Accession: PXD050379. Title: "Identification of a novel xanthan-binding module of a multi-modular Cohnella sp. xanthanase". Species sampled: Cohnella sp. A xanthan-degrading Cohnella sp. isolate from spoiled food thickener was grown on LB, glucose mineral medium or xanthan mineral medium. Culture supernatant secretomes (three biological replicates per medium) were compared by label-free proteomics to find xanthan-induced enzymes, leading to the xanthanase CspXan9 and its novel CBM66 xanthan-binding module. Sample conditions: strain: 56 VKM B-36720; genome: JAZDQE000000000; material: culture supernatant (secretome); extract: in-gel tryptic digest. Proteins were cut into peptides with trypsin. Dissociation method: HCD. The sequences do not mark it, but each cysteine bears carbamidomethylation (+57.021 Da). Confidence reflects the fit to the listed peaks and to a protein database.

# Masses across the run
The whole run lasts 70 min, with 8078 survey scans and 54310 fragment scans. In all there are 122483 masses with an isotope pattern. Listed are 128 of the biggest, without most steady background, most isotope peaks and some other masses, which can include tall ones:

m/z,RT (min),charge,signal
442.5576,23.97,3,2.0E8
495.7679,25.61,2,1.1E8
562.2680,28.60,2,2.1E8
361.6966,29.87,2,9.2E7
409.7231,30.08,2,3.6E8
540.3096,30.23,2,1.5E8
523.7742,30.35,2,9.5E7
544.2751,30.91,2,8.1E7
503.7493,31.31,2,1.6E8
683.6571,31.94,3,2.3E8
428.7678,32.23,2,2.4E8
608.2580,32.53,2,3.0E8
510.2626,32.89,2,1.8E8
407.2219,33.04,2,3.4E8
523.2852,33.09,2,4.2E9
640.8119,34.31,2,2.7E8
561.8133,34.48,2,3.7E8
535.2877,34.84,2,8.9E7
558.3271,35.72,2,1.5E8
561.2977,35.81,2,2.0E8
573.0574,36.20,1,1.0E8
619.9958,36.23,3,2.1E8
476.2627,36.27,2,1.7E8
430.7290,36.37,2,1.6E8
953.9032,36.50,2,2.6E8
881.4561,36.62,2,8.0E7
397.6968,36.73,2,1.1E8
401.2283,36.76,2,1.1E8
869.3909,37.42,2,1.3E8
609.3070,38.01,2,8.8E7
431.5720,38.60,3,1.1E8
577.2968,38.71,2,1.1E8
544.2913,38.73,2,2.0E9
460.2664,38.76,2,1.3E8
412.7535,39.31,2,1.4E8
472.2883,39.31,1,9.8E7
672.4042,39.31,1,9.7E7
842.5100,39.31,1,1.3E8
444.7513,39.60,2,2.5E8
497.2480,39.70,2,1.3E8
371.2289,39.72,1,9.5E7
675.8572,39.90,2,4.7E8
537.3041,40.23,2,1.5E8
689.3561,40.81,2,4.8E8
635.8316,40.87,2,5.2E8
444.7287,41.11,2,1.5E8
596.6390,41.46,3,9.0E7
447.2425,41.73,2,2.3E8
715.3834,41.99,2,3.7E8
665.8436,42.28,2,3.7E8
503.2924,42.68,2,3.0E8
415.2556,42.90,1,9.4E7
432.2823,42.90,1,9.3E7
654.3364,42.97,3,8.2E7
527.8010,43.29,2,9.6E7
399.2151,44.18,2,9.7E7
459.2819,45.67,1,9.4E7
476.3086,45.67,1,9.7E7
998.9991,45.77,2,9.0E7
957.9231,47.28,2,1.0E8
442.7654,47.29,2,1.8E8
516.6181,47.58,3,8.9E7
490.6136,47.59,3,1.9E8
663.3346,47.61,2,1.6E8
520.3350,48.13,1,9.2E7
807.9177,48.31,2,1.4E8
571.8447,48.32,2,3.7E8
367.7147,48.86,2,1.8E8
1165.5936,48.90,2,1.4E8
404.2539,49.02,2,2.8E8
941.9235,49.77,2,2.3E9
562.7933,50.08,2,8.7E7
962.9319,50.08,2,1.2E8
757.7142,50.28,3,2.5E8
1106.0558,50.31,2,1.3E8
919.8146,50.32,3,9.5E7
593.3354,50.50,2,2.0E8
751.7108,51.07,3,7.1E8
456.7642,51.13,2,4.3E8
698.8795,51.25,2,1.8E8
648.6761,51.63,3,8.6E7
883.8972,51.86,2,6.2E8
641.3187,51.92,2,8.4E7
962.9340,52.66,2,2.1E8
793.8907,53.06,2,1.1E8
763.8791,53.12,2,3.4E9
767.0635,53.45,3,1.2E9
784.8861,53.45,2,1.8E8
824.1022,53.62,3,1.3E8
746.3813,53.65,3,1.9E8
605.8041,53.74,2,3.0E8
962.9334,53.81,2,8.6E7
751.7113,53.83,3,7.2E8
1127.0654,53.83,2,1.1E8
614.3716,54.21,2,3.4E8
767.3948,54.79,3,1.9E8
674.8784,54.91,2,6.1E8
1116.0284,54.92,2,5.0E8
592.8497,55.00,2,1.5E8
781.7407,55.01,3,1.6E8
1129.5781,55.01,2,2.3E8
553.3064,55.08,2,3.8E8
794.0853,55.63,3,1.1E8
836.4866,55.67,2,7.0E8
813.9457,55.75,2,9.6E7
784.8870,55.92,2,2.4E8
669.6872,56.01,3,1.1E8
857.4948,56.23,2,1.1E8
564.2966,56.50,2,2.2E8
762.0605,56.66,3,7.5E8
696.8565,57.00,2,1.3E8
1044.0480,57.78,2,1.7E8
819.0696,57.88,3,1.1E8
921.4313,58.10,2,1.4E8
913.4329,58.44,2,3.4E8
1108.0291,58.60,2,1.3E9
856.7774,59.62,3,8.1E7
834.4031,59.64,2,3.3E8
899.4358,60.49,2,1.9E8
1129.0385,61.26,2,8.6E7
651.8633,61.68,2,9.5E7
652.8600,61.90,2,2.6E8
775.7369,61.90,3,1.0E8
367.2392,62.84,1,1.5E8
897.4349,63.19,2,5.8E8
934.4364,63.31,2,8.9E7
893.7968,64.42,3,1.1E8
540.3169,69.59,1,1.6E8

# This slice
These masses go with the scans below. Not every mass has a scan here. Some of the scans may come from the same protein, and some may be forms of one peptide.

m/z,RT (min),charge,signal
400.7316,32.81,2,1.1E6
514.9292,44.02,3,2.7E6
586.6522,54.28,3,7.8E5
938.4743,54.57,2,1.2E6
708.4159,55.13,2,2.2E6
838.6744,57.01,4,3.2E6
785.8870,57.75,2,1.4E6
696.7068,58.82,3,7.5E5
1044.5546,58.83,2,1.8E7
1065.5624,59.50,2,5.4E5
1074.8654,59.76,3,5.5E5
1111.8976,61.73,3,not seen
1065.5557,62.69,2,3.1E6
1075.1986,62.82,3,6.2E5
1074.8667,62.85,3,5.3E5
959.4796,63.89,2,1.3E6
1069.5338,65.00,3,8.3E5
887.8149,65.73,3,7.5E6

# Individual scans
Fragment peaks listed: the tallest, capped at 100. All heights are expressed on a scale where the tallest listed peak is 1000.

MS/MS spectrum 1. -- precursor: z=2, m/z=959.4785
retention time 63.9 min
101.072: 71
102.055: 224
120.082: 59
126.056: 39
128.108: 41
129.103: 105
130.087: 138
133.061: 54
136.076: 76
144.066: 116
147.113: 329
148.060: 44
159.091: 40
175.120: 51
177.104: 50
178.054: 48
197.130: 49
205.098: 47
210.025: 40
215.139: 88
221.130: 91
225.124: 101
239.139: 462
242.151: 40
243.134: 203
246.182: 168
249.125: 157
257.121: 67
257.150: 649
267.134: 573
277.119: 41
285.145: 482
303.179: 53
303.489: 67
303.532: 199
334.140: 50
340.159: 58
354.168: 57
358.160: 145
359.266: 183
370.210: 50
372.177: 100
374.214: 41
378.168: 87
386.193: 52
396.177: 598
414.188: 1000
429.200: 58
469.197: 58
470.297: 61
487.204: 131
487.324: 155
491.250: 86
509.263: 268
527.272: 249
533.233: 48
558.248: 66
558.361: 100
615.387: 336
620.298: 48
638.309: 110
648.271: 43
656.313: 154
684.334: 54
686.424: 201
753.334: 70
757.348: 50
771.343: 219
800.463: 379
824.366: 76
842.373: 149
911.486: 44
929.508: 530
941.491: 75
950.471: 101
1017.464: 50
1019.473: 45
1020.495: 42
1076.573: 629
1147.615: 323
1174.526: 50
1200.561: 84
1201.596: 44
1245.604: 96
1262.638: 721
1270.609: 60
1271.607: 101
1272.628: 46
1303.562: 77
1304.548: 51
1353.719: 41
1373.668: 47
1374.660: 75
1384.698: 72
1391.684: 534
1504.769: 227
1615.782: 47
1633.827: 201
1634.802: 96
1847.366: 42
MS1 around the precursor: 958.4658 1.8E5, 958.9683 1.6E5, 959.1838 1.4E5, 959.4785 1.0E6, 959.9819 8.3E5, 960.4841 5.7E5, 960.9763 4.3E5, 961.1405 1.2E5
Ranking:
1. [Acetyl]-EIELEDAFENAGAQLVK (speculative)
Protein: Chaperonin GroEL (groL, A0ABT6TC91, Cohnella hashimotonis), if the peptide is right
Ions assigned: 414.188 b3, 1262.638 y12, 257.150 a2, 1076.573 y10, 396.177 b3-H2O, 267.134 b2-H2O, 1391.684 y13, 929.508 y9, 285.145 b2, 800.463 y8, 615.387 y6, 147.113 y1, 1147.615 y11, 509.263 b4-H2O, 527.272 b4, 1504.769 y14, 102.055 imm. E, 771.343 b6, 243.134 internal IE, 1633.827 y15, 686.424 y7, 359.266 y3, 246.182 y2, 249.125 internal FE-CO, 487.324 y4, 656.313 b5, 842.373 b7, 358.160 internal LED, 130.087 y1-NH3, 487.204 internal ELED, 144.066 a1, 638.309 b5-H2O, 129.103 y1-H2O, 950.471 p-H2O++, 225.124 internal IE-H2O, 372.177 internal ELE, 558.361 y5, 1245.604 y12-NH3, 215.139 internal IE-CO, 1303.562 b11, 824.366 b7-H2O, 1374.660 y13-NH3, 101.072 imm. Q, 753.334 b6-H2O, 470.297 y4-NH3, 120.082 imm. F, 429.200 internal LEDA, 354.168 internal ELE-H2O, 386.193 a3, 334.140 internal DAF, 370.210 internal GAQL, 1373.668 y13-H2O, 1615.782 y15-H2O, 277.119 internal FE, 242.151 internal QL

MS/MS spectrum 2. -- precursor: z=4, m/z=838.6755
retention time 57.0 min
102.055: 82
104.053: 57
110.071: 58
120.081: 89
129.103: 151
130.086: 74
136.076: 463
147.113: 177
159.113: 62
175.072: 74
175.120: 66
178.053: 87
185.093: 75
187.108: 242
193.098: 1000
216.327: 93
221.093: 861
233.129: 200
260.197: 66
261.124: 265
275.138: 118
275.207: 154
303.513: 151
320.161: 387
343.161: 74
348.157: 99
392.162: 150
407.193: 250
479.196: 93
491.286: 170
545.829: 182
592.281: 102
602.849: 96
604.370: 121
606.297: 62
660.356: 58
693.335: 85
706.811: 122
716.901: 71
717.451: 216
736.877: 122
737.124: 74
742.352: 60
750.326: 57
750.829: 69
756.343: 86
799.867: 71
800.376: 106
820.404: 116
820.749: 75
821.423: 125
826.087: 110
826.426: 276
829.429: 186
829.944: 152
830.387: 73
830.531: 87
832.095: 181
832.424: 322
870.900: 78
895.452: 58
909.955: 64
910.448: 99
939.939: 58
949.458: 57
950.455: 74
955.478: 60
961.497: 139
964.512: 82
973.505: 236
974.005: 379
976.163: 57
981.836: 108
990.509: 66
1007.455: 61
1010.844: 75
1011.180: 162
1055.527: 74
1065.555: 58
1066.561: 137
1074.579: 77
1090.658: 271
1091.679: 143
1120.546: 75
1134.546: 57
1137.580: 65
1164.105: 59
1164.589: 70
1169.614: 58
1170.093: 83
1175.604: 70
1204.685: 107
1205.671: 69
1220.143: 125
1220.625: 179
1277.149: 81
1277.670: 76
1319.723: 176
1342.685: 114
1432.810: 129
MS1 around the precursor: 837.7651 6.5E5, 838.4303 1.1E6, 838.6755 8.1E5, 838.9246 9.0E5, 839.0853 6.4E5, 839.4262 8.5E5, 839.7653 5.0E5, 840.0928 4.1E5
Ranking:
1. GYVSPYMITDTDKM[Oxidation]EAVLDNPYILITDKK at M+2 (fair)
2. GYVSPYM[Oxidation]ITDTDKMEAVLDNPYILITDKK at M+2 (speculative)
Positional isomers that this scan does not fully resolve.
Protein: Chaperonin GroEL (groL, A0ABT6TC91, Cohnella hashimotonis)
Ions assigned (top candidate): 193.098 a2, 221.093 b2, 136.076 imm. Y, 320.161 b3, 1090.658 y9, 261.124 internal PY, 407.193 b4, 187.108 y3-NH3++, 717.451 y6, 233.129 internal PY-CO, 545.829 y9++, 147.113 y1, 1319.723 y11, 491.286 y4, 1011.180 y26+++ isotope, 275.207 y2, 129.103 y1-H2O, 392.162 internal PYM, 1432.810 y12, 1220.143 y21++, 604.370 y5, 981.836 y25+++, 1204.685 y10, 348.157 internal SPY, 602.849 y10++, 479.196 internal SPYM, 830.531 y7, 102.055 imm. E, 185.093 internal SP, 1010.844 y26+++, 343.161 internal LDN, 130.086 y1-NH3, 716.901 y12++, 606.297 internal PYMIT, 1007.455 b18-NH3++, 1169.614 y20++, 660.356 y11++, 104.053 imm. M

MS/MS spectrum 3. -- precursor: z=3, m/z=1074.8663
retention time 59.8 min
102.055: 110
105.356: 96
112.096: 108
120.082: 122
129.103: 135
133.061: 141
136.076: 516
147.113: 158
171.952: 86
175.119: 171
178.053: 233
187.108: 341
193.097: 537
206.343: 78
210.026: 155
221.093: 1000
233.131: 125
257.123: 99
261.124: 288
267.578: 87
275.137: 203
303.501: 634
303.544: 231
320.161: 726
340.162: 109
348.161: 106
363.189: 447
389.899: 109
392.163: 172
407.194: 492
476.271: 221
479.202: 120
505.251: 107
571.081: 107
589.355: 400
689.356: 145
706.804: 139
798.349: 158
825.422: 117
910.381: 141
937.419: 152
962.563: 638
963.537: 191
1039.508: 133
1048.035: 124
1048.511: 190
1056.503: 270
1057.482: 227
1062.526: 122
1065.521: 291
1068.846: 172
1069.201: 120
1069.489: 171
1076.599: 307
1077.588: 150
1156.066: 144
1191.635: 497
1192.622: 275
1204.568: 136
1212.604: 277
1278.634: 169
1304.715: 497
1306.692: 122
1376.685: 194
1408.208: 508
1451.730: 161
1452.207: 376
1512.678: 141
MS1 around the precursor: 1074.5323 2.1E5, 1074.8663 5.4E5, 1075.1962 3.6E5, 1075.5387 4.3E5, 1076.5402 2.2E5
Ranking:
1. GYVSPYMITDTDKM[Oxidation]EAVLDNPYILITDK at M+1 (firm)
Protein: Chaperonin GroEL (groL, A0ABT6TC91, Cohnella hashimotonis)
Ions assigned: 221.093 b2, 320.161 b3, 962.563 y8, 193.097 a2, 136.076 imm. Y, 1408.208 y24++, 1191.635 y10, 1304.715 y11, 407.194 b4, 363.189 y3, 589.355 y5, 187.108 internal VS, 1076.599 y9, 261.124 internal PY, 1212.604 y21++, 476.271 y4, 1068.846 p-NH3+++, 392.163 internal PYM, 1451.730 y25++, 147.113 y1, 798.349 b7, 1156.066 y20++, 129.103 y1-H2O, 1039.508 y18-NH3++, 233.131 internal PY-CO, 1048.035 y18++, 102.055 imm. E, 505.251 internal PYMI

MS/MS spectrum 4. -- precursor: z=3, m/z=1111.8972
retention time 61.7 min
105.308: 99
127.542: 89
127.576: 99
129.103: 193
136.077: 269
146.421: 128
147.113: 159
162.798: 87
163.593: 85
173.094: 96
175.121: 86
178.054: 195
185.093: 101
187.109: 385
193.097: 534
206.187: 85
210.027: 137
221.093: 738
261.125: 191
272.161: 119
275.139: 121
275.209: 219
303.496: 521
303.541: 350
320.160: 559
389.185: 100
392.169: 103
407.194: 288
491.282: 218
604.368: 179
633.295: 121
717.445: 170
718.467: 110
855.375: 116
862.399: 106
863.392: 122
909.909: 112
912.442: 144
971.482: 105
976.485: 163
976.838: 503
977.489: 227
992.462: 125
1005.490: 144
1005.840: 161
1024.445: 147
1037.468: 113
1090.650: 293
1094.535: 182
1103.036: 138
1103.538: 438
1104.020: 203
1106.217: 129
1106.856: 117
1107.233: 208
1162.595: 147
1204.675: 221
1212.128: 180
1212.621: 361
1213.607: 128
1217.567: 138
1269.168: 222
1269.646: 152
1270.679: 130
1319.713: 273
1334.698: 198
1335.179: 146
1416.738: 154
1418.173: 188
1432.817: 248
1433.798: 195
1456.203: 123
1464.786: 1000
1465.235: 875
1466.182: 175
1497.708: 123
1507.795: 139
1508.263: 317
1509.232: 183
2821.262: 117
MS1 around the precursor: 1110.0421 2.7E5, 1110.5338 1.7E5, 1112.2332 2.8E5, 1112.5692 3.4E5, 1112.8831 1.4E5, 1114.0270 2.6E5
Ranking:
1. GYVSPYMITDTDKMEAVLDNPYILITDKK (good)
Protein: Chaperonin GroEL (groL, A0ABT6TC91, Cohnella hashimotonis)
Ions assigned: 221.093 b2, 320.160 b3, 193.097 a2, 187.109 y3-NH3++, 1212.621 y21++ isotope, 1090.650 y9, 407.194 b4, 1319.713 y11, 136.077 imm. Y, 1432.817 y12, 1204.675 y10, 275.209 y2, 491.282 y4, 129.103 y1-H2O, 1212.128 y21++, 604.368 y5, 717.445 y6, 147.113 y1, 1106.217 p-NH3+++, 389.185 b4-H2O

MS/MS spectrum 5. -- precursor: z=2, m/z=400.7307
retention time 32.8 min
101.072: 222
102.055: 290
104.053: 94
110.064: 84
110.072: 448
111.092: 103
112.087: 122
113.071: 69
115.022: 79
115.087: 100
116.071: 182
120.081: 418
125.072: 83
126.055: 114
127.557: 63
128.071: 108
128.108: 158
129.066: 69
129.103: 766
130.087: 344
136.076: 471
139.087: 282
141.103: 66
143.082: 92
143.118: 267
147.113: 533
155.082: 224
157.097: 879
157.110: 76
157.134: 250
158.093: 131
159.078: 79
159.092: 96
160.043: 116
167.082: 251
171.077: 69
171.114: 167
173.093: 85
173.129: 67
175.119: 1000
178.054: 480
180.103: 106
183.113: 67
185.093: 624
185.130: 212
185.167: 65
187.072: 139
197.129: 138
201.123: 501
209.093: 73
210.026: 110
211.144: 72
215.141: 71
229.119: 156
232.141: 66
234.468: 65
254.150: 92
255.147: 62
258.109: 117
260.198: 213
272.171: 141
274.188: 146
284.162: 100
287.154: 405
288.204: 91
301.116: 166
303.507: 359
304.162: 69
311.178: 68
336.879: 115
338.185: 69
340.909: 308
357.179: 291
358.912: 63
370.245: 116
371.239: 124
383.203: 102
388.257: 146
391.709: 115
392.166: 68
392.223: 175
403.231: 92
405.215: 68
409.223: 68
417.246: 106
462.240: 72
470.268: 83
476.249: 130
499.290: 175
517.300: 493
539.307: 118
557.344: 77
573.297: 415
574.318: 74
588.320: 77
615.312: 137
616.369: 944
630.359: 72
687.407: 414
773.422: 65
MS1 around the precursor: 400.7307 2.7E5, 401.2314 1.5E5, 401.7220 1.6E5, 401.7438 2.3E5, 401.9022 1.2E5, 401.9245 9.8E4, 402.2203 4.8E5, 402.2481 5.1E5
Ranking:
1. [Acetyl]-AAVEQLK (good)
Protein: Chaperonin GroEL (groL, A0ABT6TC91, Cohnella hashimotonis)
Ions assigned: 616.369 y5, 157.097 a2, 129.103 y1-H2O, 185.093 b2, 147.113 y1, 517.300 y4, 687.407 y6, 130.087 y1-NH3, 357.179 internal VEQ, 102.055 imm. E, 167.082 b2-H2O, 101.072 imm. Q, 260.198 y2, 499.290 y4-H2O, 388.257 y3, 370.245 y3-H2O, 284.162 b3

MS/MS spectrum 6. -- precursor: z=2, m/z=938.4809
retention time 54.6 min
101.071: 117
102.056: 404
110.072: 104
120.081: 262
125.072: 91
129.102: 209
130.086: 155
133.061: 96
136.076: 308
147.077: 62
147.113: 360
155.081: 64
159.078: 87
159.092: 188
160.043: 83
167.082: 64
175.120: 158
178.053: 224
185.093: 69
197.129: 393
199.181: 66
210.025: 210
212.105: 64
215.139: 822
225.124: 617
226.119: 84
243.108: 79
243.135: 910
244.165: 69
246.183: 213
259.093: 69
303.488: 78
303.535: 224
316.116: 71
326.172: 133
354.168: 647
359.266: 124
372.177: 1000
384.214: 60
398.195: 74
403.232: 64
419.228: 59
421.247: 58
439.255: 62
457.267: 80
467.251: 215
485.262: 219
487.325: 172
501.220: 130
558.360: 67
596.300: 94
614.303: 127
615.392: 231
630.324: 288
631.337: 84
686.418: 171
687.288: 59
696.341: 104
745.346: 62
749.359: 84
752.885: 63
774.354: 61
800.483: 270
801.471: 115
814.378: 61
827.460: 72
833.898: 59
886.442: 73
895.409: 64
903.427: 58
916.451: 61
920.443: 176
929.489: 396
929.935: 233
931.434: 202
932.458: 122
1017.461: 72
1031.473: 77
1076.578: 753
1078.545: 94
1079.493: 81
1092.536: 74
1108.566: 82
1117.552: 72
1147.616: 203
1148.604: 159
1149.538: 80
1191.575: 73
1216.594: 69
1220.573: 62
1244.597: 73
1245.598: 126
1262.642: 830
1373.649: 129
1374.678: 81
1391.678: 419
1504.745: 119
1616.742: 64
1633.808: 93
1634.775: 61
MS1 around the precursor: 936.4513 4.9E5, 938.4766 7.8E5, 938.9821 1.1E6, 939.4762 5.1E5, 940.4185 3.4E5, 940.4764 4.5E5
Ranking:
1. EIELEDAFENAGAQLVK (good)
Protein: Chaperonin GroEL (groL, A0ABT6TC91, Cohnella hashimotonis)
Ions assigned: 372.177 b3, 243.135 b2, 1262.642 y12, 215.139 a2, 1076.578 y10, 354.168 b3-H2O, 225.124 b2-H2O, 1391.678 y13, 102.056 a1, 147.113 y1, 120.081 imm. F, 615.392 y6, 485.262 b4, 467.251 b4-H2O, 246.183 y2, 129.102 y1-H2O, 1147.616 y11, 487.325 y4, 686.418 y7, 130.086 y1-NH3, 1373.649 y13-H2O, 614.303 b5, 1245.598 y12-NH3, 359.266 y3, 1504.745 y14, 101.071 imm. Q, 696.341 y13++, 596.300 b5-H2O, 1633.808 y15, 1374.678 y13-NH3, 457.267 a4, 243.108 internal NAG, 316.116 internal EDA, 558.360 y5, 752.885 y14++

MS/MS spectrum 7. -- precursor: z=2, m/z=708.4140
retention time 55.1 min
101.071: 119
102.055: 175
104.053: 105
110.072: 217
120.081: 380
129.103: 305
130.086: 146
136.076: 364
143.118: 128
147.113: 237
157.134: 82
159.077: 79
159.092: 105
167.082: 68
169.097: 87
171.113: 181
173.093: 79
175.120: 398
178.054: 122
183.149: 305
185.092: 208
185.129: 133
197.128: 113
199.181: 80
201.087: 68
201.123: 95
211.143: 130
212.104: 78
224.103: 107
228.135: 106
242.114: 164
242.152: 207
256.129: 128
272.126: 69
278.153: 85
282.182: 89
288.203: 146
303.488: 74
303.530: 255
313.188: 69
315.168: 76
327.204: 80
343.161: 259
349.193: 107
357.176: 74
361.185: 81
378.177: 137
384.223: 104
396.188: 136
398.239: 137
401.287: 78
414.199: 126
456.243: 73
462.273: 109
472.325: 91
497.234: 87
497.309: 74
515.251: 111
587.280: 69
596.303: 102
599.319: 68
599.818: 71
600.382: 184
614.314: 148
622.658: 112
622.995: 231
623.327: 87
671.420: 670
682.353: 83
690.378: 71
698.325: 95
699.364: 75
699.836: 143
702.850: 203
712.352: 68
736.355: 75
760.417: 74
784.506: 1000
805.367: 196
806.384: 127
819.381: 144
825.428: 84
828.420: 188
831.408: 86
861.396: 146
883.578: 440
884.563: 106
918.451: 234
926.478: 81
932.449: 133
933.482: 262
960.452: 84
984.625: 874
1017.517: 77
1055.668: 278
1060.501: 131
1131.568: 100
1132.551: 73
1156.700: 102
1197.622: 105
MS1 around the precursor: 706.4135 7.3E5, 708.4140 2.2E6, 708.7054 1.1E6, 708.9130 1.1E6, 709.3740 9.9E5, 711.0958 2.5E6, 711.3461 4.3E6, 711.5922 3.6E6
Ranking:
1. GTTTATVLAQAIIR (firm)
Protein: Chaperonin GroEL (groL, A0ABT6TC91, Cohnella hashimotonis)
Ions assigned: 784.506 y7, 984.625 y9, 671.420 y6, 883.578 y8, 175.120 y1, 1055.668 y10, 343.161 b4-H2O, 600.382 y5, 242.114 b3-H2O, 614.314 b7-H2O, 288.203 y2, 414.199 b5-H2O, 101.071 imm. Q, 515.251 b6-H2O, 384.223 internal LAQA, 1156.700 y11, 472.325 y4, 159.077 b2, 401.287 y3, 313.188 internal LAQ

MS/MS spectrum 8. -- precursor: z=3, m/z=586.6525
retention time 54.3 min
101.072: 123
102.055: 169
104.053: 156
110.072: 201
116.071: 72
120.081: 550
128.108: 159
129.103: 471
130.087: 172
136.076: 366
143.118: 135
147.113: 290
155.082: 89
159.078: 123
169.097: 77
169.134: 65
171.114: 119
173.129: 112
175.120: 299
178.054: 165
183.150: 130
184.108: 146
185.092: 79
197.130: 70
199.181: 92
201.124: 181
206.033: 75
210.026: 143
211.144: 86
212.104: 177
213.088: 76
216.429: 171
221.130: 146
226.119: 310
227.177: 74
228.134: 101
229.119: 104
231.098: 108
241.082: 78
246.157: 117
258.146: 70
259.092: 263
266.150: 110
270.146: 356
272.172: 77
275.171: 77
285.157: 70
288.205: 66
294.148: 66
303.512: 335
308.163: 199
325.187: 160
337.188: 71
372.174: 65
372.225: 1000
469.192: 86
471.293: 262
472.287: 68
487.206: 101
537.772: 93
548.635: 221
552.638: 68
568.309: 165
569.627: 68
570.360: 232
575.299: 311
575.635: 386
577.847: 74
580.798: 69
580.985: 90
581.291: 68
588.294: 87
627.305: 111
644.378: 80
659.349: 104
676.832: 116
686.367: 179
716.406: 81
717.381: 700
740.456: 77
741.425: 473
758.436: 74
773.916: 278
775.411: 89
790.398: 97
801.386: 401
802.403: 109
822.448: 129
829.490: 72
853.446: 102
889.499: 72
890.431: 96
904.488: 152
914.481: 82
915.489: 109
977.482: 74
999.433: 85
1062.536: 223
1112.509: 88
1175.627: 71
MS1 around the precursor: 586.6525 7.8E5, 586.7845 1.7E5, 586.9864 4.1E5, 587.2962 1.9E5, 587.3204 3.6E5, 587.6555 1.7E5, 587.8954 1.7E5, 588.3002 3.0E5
Ranking: no reliable match

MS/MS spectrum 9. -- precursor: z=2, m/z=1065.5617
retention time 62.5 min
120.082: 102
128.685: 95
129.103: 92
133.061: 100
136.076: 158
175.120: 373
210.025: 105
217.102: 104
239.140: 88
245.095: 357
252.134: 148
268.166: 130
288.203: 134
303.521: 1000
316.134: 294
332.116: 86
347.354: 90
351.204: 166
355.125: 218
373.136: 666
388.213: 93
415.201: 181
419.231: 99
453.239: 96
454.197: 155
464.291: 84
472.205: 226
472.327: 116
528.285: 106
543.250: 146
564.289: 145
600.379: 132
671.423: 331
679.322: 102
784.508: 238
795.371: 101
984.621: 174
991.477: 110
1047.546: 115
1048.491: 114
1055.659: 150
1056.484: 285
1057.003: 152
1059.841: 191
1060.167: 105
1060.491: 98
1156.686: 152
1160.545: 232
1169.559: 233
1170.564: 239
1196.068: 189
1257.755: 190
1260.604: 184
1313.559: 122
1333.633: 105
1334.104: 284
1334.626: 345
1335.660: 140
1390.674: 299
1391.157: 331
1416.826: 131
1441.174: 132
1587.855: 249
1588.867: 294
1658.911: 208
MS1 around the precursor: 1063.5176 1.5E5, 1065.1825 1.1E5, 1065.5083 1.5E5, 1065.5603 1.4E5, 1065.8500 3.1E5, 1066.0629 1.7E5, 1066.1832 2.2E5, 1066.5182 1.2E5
Against scan 7, this peptide measures about 714.30 Da heavier. Recurring here: that scan's y1, y2, y4, y5, y6, y7, y9 and y10.
Ranking:
1. [Acetyl]-TNDVAGDGTTTATVLAQAIIR (good)
Protein: Chaperonin GroEL (groL, A0ABT6TC91, Cohnella hashimotonis)
Ions assigned: 373.136 b3, 175.120 y1, 671.423 y6, 1588.867 y16 isotope, 1587.855 y16, 784.508 y7, 472.205 b4, 355.125 b3-H2O, 1658.911 y17, 1257.755 y12, 984.621 y9, 454.197 b4-H2O, 1055.659 y10, 543.250 b5, 288.203 y2, 600.379 y5, 472.327 y4

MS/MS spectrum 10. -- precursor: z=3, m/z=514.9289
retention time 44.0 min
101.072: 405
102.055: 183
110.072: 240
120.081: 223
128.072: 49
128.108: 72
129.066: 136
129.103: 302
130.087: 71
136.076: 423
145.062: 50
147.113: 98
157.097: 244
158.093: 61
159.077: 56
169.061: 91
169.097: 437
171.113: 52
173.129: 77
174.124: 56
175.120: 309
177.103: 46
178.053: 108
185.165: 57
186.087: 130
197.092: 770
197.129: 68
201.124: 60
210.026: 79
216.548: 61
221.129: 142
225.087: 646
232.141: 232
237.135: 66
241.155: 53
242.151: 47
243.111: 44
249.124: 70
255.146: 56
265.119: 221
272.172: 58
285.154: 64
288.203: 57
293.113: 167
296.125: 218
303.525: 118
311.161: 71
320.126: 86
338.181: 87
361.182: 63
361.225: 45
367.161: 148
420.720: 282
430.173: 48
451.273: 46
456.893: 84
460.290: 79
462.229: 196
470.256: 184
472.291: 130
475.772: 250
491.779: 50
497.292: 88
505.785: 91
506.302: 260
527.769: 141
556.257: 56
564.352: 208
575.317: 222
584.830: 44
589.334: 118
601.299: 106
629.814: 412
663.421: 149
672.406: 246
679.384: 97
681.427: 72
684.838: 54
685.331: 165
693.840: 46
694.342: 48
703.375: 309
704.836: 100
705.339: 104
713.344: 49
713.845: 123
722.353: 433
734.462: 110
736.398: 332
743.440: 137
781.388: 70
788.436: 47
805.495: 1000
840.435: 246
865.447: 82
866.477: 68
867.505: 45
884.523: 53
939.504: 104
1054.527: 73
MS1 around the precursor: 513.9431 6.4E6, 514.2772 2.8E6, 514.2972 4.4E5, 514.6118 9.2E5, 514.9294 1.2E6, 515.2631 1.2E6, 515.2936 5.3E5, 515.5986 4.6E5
Ranking:
1. VGQGFDVHQLTEGR (firm)
Protein: 2-C-methyl-D-erythritol 2,4-cyclodiphosphate synthase (ispF, A0ABT6T9V0, Cohnella hashimotonis)
Ions assigned: 722.353 y13++, 629.814 y11++, 101.072 imm. Q, 175.120 y1, 703.375 y6, 129.103 a2, 420.720 y7++, 840.435 y7, 157.097 b2, 110.072 imm. H, 232.141 y2, 120.081 imm. F, 575.317 y5, 462.229 y4, 470.256 y8++, 102.055 imm. E, 685.331 b7-H2O, 527.769 y9++, 713.845 y13-NH3++, 601.299 y10++, 939.504 y8, 320.126 internal GFD, 1054.527 y9, 285.154 b3, 361.182 y3, 158.093 y1-NH3, 684.838 b13++, 713.344 y13-H2O++, 694.342 y12++ isotope, 693.840 y12++, 243.111 internal GQG

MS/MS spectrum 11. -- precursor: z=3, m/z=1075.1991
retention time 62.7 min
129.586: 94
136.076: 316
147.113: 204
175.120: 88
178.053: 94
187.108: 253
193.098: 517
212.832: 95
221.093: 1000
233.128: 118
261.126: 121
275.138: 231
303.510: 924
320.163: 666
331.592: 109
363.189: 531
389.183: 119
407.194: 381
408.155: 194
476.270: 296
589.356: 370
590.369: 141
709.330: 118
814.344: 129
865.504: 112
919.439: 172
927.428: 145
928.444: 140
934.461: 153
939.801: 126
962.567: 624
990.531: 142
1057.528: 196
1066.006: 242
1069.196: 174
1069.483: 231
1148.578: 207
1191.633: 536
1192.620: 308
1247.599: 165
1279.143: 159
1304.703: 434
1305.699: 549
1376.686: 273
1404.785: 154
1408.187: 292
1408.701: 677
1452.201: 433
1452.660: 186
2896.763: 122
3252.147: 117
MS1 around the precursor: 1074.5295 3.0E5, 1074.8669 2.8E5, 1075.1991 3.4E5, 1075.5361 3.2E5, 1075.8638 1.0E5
Ranking:
1. GYVSPYM[Oxidation]ITDTDKMEAVLDN[Deamidated]PYILITDK at M+1 (good)
Protein: Chaperonin GroEL (groL, A0ABT6TC91, Cohnella hashimotonis)
Ions assigned: 221.093 b2, 1408.701 y24++, 320.163 b3, 962.567 y8, 1305.699 y11, 363.189 y3, 193.098 a2, 1452.201 y25++, 407.194 b4, 589.356 y5, 136.076 imm. Y, 1192.620 y10, 476.270 y4, 1376.686 y24-CH4SO++, 187.108 internal VS, 1148.578 y20++, 147.113 y1, 1069.196 p-NH3+++, 1404.785 y12, 927.428 b8, 814.344 b7, 261.126 internal PY, 389.183 b4-H2O, 233.128 internal PY-CO, 865.504 y7

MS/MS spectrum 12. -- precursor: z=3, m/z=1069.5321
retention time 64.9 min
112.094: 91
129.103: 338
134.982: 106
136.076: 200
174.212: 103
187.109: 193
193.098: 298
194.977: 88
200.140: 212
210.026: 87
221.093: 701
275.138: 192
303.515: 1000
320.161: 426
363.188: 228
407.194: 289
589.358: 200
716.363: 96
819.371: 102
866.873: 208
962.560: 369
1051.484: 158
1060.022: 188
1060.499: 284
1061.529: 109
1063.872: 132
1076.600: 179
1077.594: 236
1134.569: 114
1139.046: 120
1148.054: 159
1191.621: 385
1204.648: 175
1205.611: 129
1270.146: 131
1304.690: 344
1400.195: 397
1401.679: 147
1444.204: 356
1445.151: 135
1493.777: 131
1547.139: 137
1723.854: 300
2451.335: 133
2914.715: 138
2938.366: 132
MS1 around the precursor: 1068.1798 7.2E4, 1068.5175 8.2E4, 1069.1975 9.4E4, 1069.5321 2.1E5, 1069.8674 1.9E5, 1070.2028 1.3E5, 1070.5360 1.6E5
Ranking:
1. GYVSPYMITDTDKMEAVLDNPYILITDK at M+1 (good)
Protein: Chaperonin GroEL (groL, A0ABT6TC91, Cohnella hashimotonis)
Ions assigned: 221.093 b2, 320.161 b3, 1400.195 y24++, 1191.621 y10, 962.560 y8, 129.103 y1-H2O, 193.098 a2, 407.194 b4, 1077.594 y9 isotope, 363.188 y3, 136.076 imm. Y, 589.358 y5, 187.109 internal VS, 1076.600 y9, 1270.146 y22++

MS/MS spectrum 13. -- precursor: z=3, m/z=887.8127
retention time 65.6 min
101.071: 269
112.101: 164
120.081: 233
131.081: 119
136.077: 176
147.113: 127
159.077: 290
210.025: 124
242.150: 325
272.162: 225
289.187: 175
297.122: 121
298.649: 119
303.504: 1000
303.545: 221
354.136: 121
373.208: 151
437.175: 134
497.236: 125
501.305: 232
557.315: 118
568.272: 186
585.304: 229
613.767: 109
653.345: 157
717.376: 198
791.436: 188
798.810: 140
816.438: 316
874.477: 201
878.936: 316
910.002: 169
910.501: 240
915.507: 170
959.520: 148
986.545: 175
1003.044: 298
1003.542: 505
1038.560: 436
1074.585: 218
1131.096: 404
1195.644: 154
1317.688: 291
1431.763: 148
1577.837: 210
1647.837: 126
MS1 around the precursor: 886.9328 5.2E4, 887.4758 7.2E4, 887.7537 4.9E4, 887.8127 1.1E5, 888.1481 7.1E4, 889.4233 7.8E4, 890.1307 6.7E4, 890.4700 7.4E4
Ranking:
1. SALQNAASVASVFLTTEAVIADKPEK at M+1 (good)
Protein: a variant or close relative of Chaperonin GroEL (groL, A0ABT6TC91, Cohnella hashimotonis)
Ions assigned: 1003.542 y19++ isotope, 1038.560 y20++, 1131.096 y22++, 242.150 y4-H2O++, 1003.044 y19++, 159.077 b2, 101.071 imm. Q, 910.501 y17++ isotope, 120.081 imm. F, 501.305 y4, 585.304 b6, 272.162 b3, 874.477 y16++, 568.272 b6-NH3, 910.002 y17++, 373.208 y3, 959.520 y18++, 147.113 y1, 497.236 b5-NH3, 131.081 a2

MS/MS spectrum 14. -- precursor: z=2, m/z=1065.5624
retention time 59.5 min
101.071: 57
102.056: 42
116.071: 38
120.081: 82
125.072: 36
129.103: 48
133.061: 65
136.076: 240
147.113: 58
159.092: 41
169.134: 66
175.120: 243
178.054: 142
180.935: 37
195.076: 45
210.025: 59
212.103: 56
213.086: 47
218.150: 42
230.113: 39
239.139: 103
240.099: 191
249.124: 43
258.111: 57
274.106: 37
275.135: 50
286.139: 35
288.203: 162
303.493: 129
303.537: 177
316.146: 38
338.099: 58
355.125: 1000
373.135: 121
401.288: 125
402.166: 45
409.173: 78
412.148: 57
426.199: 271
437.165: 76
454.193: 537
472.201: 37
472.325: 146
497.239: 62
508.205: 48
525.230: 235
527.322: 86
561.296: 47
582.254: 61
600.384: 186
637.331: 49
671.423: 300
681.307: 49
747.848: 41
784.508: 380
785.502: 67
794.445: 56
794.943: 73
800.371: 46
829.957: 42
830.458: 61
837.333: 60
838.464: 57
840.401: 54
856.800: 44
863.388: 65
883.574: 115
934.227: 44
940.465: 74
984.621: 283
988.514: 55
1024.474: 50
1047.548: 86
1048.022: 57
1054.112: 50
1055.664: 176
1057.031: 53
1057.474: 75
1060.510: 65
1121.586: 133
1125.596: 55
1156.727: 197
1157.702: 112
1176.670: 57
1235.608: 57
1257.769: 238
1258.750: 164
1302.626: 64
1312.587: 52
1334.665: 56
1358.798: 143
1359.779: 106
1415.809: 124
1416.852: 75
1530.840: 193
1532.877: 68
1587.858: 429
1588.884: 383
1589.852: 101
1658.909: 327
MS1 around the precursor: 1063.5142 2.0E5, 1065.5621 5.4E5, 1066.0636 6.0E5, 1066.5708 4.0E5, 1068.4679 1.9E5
Ranking:
1. [Acetyl]-TNDVAGDGTTTATVLAQAIIR (speculative)
Protein: Chaperonin GroEL (groL, A0ABT6TC91, Cohnella hashimotonis), if the peptide is right
Ions assigned: 355.125 b3-H2O, 454.193 b4-H2O, 1587.858 y16, 784.508 y7, 1658.909 y17, 671.423 y6, 984.621 y9, 175.120 y1, 1257.769 y12, 525.230 b5-H2O, 1156.727 y11, 1530.840 y15, 240.099 b2-H2O, 600.384 y5, 1055.664 y10, 288.203 y2, 472.325 y4, 1358.798 y13, 401.288 y3, 1415.809 y14, 373.135 b3, 883.574 y8, 794.943 y16++ isotope, 582.254 b6-H2O, 830.458 y17++ isotope, 101.071 imm. Q, 258.111 b2, 794.445 y16++, 1057.031 p-NH3++, 829.957 y17++, 230.113 a2, 116.071 a1, 472.201 b4, 274.106 internal DGT, 286.139 internal DVA

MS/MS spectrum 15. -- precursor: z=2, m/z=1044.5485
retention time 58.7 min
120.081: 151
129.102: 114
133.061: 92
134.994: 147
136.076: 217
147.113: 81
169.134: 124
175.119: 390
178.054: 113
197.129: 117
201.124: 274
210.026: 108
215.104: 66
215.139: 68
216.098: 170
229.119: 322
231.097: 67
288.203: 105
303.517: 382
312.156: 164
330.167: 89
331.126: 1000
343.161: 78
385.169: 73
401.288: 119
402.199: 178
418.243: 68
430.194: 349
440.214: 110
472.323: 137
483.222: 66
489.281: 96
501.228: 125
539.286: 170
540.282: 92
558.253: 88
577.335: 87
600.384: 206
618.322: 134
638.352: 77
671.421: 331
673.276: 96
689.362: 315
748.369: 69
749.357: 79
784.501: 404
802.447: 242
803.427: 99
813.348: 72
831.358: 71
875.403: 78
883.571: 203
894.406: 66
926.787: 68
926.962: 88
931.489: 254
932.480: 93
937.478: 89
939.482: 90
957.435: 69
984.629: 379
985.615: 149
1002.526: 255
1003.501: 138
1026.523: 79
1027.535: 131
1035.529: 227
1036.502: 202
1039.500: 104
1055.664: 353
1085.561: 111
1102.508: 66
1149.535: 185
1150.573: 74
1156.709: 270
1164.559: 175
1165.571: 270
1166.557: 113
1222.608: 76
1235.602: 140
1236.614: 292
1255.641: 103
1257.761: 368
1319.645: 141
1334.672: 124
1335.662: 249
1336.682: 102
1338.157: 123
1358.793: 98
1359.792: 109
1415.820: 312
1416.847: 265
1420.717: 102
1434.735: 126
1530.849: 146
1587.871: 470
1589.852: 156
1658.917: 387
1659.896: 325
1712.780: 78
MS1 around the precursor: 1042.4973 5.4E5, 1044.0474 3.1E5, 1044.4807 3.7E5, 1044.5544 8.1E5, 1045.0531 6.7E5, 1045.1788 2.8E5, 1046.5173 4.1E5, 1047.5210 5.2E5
Against scan 9, this peptide measures about 42.03 Da lighter. The peaks in common include scan 9's y5, y6, y7, y9, y10, y12, y16 and y17. Moved by the same mass: that scan's b5 to 501.228.
Ranking:
1. TNDVAGDGTTTATVLAQAIIR (firm)
Protein: Chaperonin GroEL (groL, A0ABT6TC91, Cohnella hashimotonis)
Ions assigned: 331.126 b3, 1587.871 y16, 784.501 y7, 175.119 y1, 1658.917 y17, 984.629 y9, 1257.761 y12, 1055.664 y10, 430.194 b4, 671.421 y6, 1415.820 y14, 201.124 internal TV, 1156.709 y11, 1035.529 p-H2O++, 600.384 y5, 883.571 y8, 402.199 a4, 216.098 b2, 1530.849 y15, 472.323 y4, 501.228 b5, 401.288 y3, 1359.792 y13 isotope, 288.203 y2, 1358.793 y13, 673.276 b7, 558.253 b6, 343.161 internal DVAG, 813.348 b9-H2O, 831.358 b9, 483.222 b5-H2O, 215.104 internal DV

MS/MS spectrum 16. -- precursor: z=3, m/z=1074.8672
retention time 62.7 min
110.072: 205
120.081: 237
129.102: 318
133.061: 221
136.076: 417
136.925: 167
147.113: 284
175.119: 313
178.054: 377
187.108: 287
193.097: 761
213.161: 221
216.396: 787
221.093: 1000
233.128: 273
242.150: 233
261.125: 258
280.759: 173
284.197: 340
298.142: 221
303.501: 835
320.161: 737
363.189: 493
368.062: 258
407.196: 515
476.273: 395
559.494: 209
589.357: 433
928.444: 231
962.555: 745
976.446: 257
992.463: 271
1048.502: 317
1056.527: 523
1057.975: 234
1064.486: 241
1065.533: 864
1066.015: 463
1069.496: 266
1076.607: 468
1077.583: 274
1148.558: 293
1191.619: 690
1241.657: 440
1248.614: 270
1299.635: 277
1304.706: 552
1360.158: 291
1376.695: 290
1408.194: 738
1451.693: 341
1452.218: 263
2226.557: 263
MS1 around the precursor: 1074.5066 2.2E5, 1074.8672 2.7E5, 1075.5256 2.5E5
Ranking:
1. GYVSPYM[Oxidation]ITDTDKMEAVLDNPYILITDK at M+1 (tentative)
2. GYVSPYMITDTDKM[Oxidation]EAVLDNPYILITDK at M+1 (tentative)
Positional isomers that this scan does not fully resolve.
Protein: Chaperonin GroEL (groL, A0ABT6TC91, Cohnella hashimotonis)
Ions assigned (top candidate): 221.093 b2, 193.097 a2, 962.555 y8, 1408.194 y24++, 320.161 b3, 1191.619 y10, 1304.706 y11, 407.196 b4, 363.189 y3, 1076.607 y9, 589.357 y5, 136.076 imm. Y, 476.273 y4, 1451.693 y25++, 284.197 internal AVL, 129.102 y1-H2O, 187.108 internal VS, 147.113 y1, 233.128 internal PY-CO, 261.125 internal PY, 1064.486 b19-H2O++, 213.161 internal VL

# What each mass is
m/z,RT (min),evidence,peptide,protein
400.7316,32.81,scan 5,[Acetyl]-AAVEQLK,groL
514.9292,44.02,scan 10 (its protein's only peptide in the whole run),VGQGFDVHQLTEGR,ispF (rests on one peptide)
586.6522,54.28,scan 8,unknown,-
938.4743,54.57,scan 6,EIELEDAFENAGAQLVK,groL
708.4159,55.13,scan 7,GTTTATVLAQAIIR,groL
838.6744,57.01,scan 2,GYVSPYMITDTDKM[Oxidation]EAVLDNPYILITDKK at M+2 (site uncertain),groL
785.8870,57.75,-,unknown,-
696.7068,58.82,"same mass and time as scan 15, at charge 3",TNDVAGDGTTTATVLAQAIIR,groL
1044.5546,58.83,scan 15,TNDVAGDGTTTATVLAQAIIR,groL
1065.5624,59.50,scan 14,[Acetyl]-TNDVAGDGTTTATVLAQAIIR (only a guess),"groL, if the peptide is right"
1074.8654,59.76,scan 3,GYVSPYMITDTDKM[Oxidation]EAVLDNPYILITDK at M+1,groL
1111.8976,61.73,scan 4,GYVSPYMITDTDKMEAVLDNPYILITDKK,groL
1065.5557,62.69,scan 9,[Acetyl]-TNDVAGDGTTTATVLAQAIIR,groL
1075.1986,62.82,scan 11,GYVSPYM[Oxidation]ITDTDKMEAVLDN[Deamidated]PYILITDK at M+1,groL
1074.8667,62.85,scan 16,GYVSPYM[Oxidation]ITDTDKMEAVLDNPYILITDK at M+1 (site uncertain),groL
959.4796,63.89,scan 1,[Acetyl]-EIELEDAFENAGAQLVK (only a guess),"groL, if the peptide is right"
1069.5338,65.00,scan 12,GYVSPYMITDTDKMEAVLDNPYILITDK at M+1,groL
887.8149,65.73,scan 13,SALQNAASVASVFLTTEAVIADKPEK at M+1,a variant or close relative of groL

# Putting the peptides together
- Scans 2, 3, 4, 5, 6, 7, 9, 11, 12, 13, 15 and 16: 7 peptides of Chaperonin GroEL (groL, A0ABT6TC91, Cohnella hashimotonis) or of its close relatives. Scans 1 and 14 may belong here too.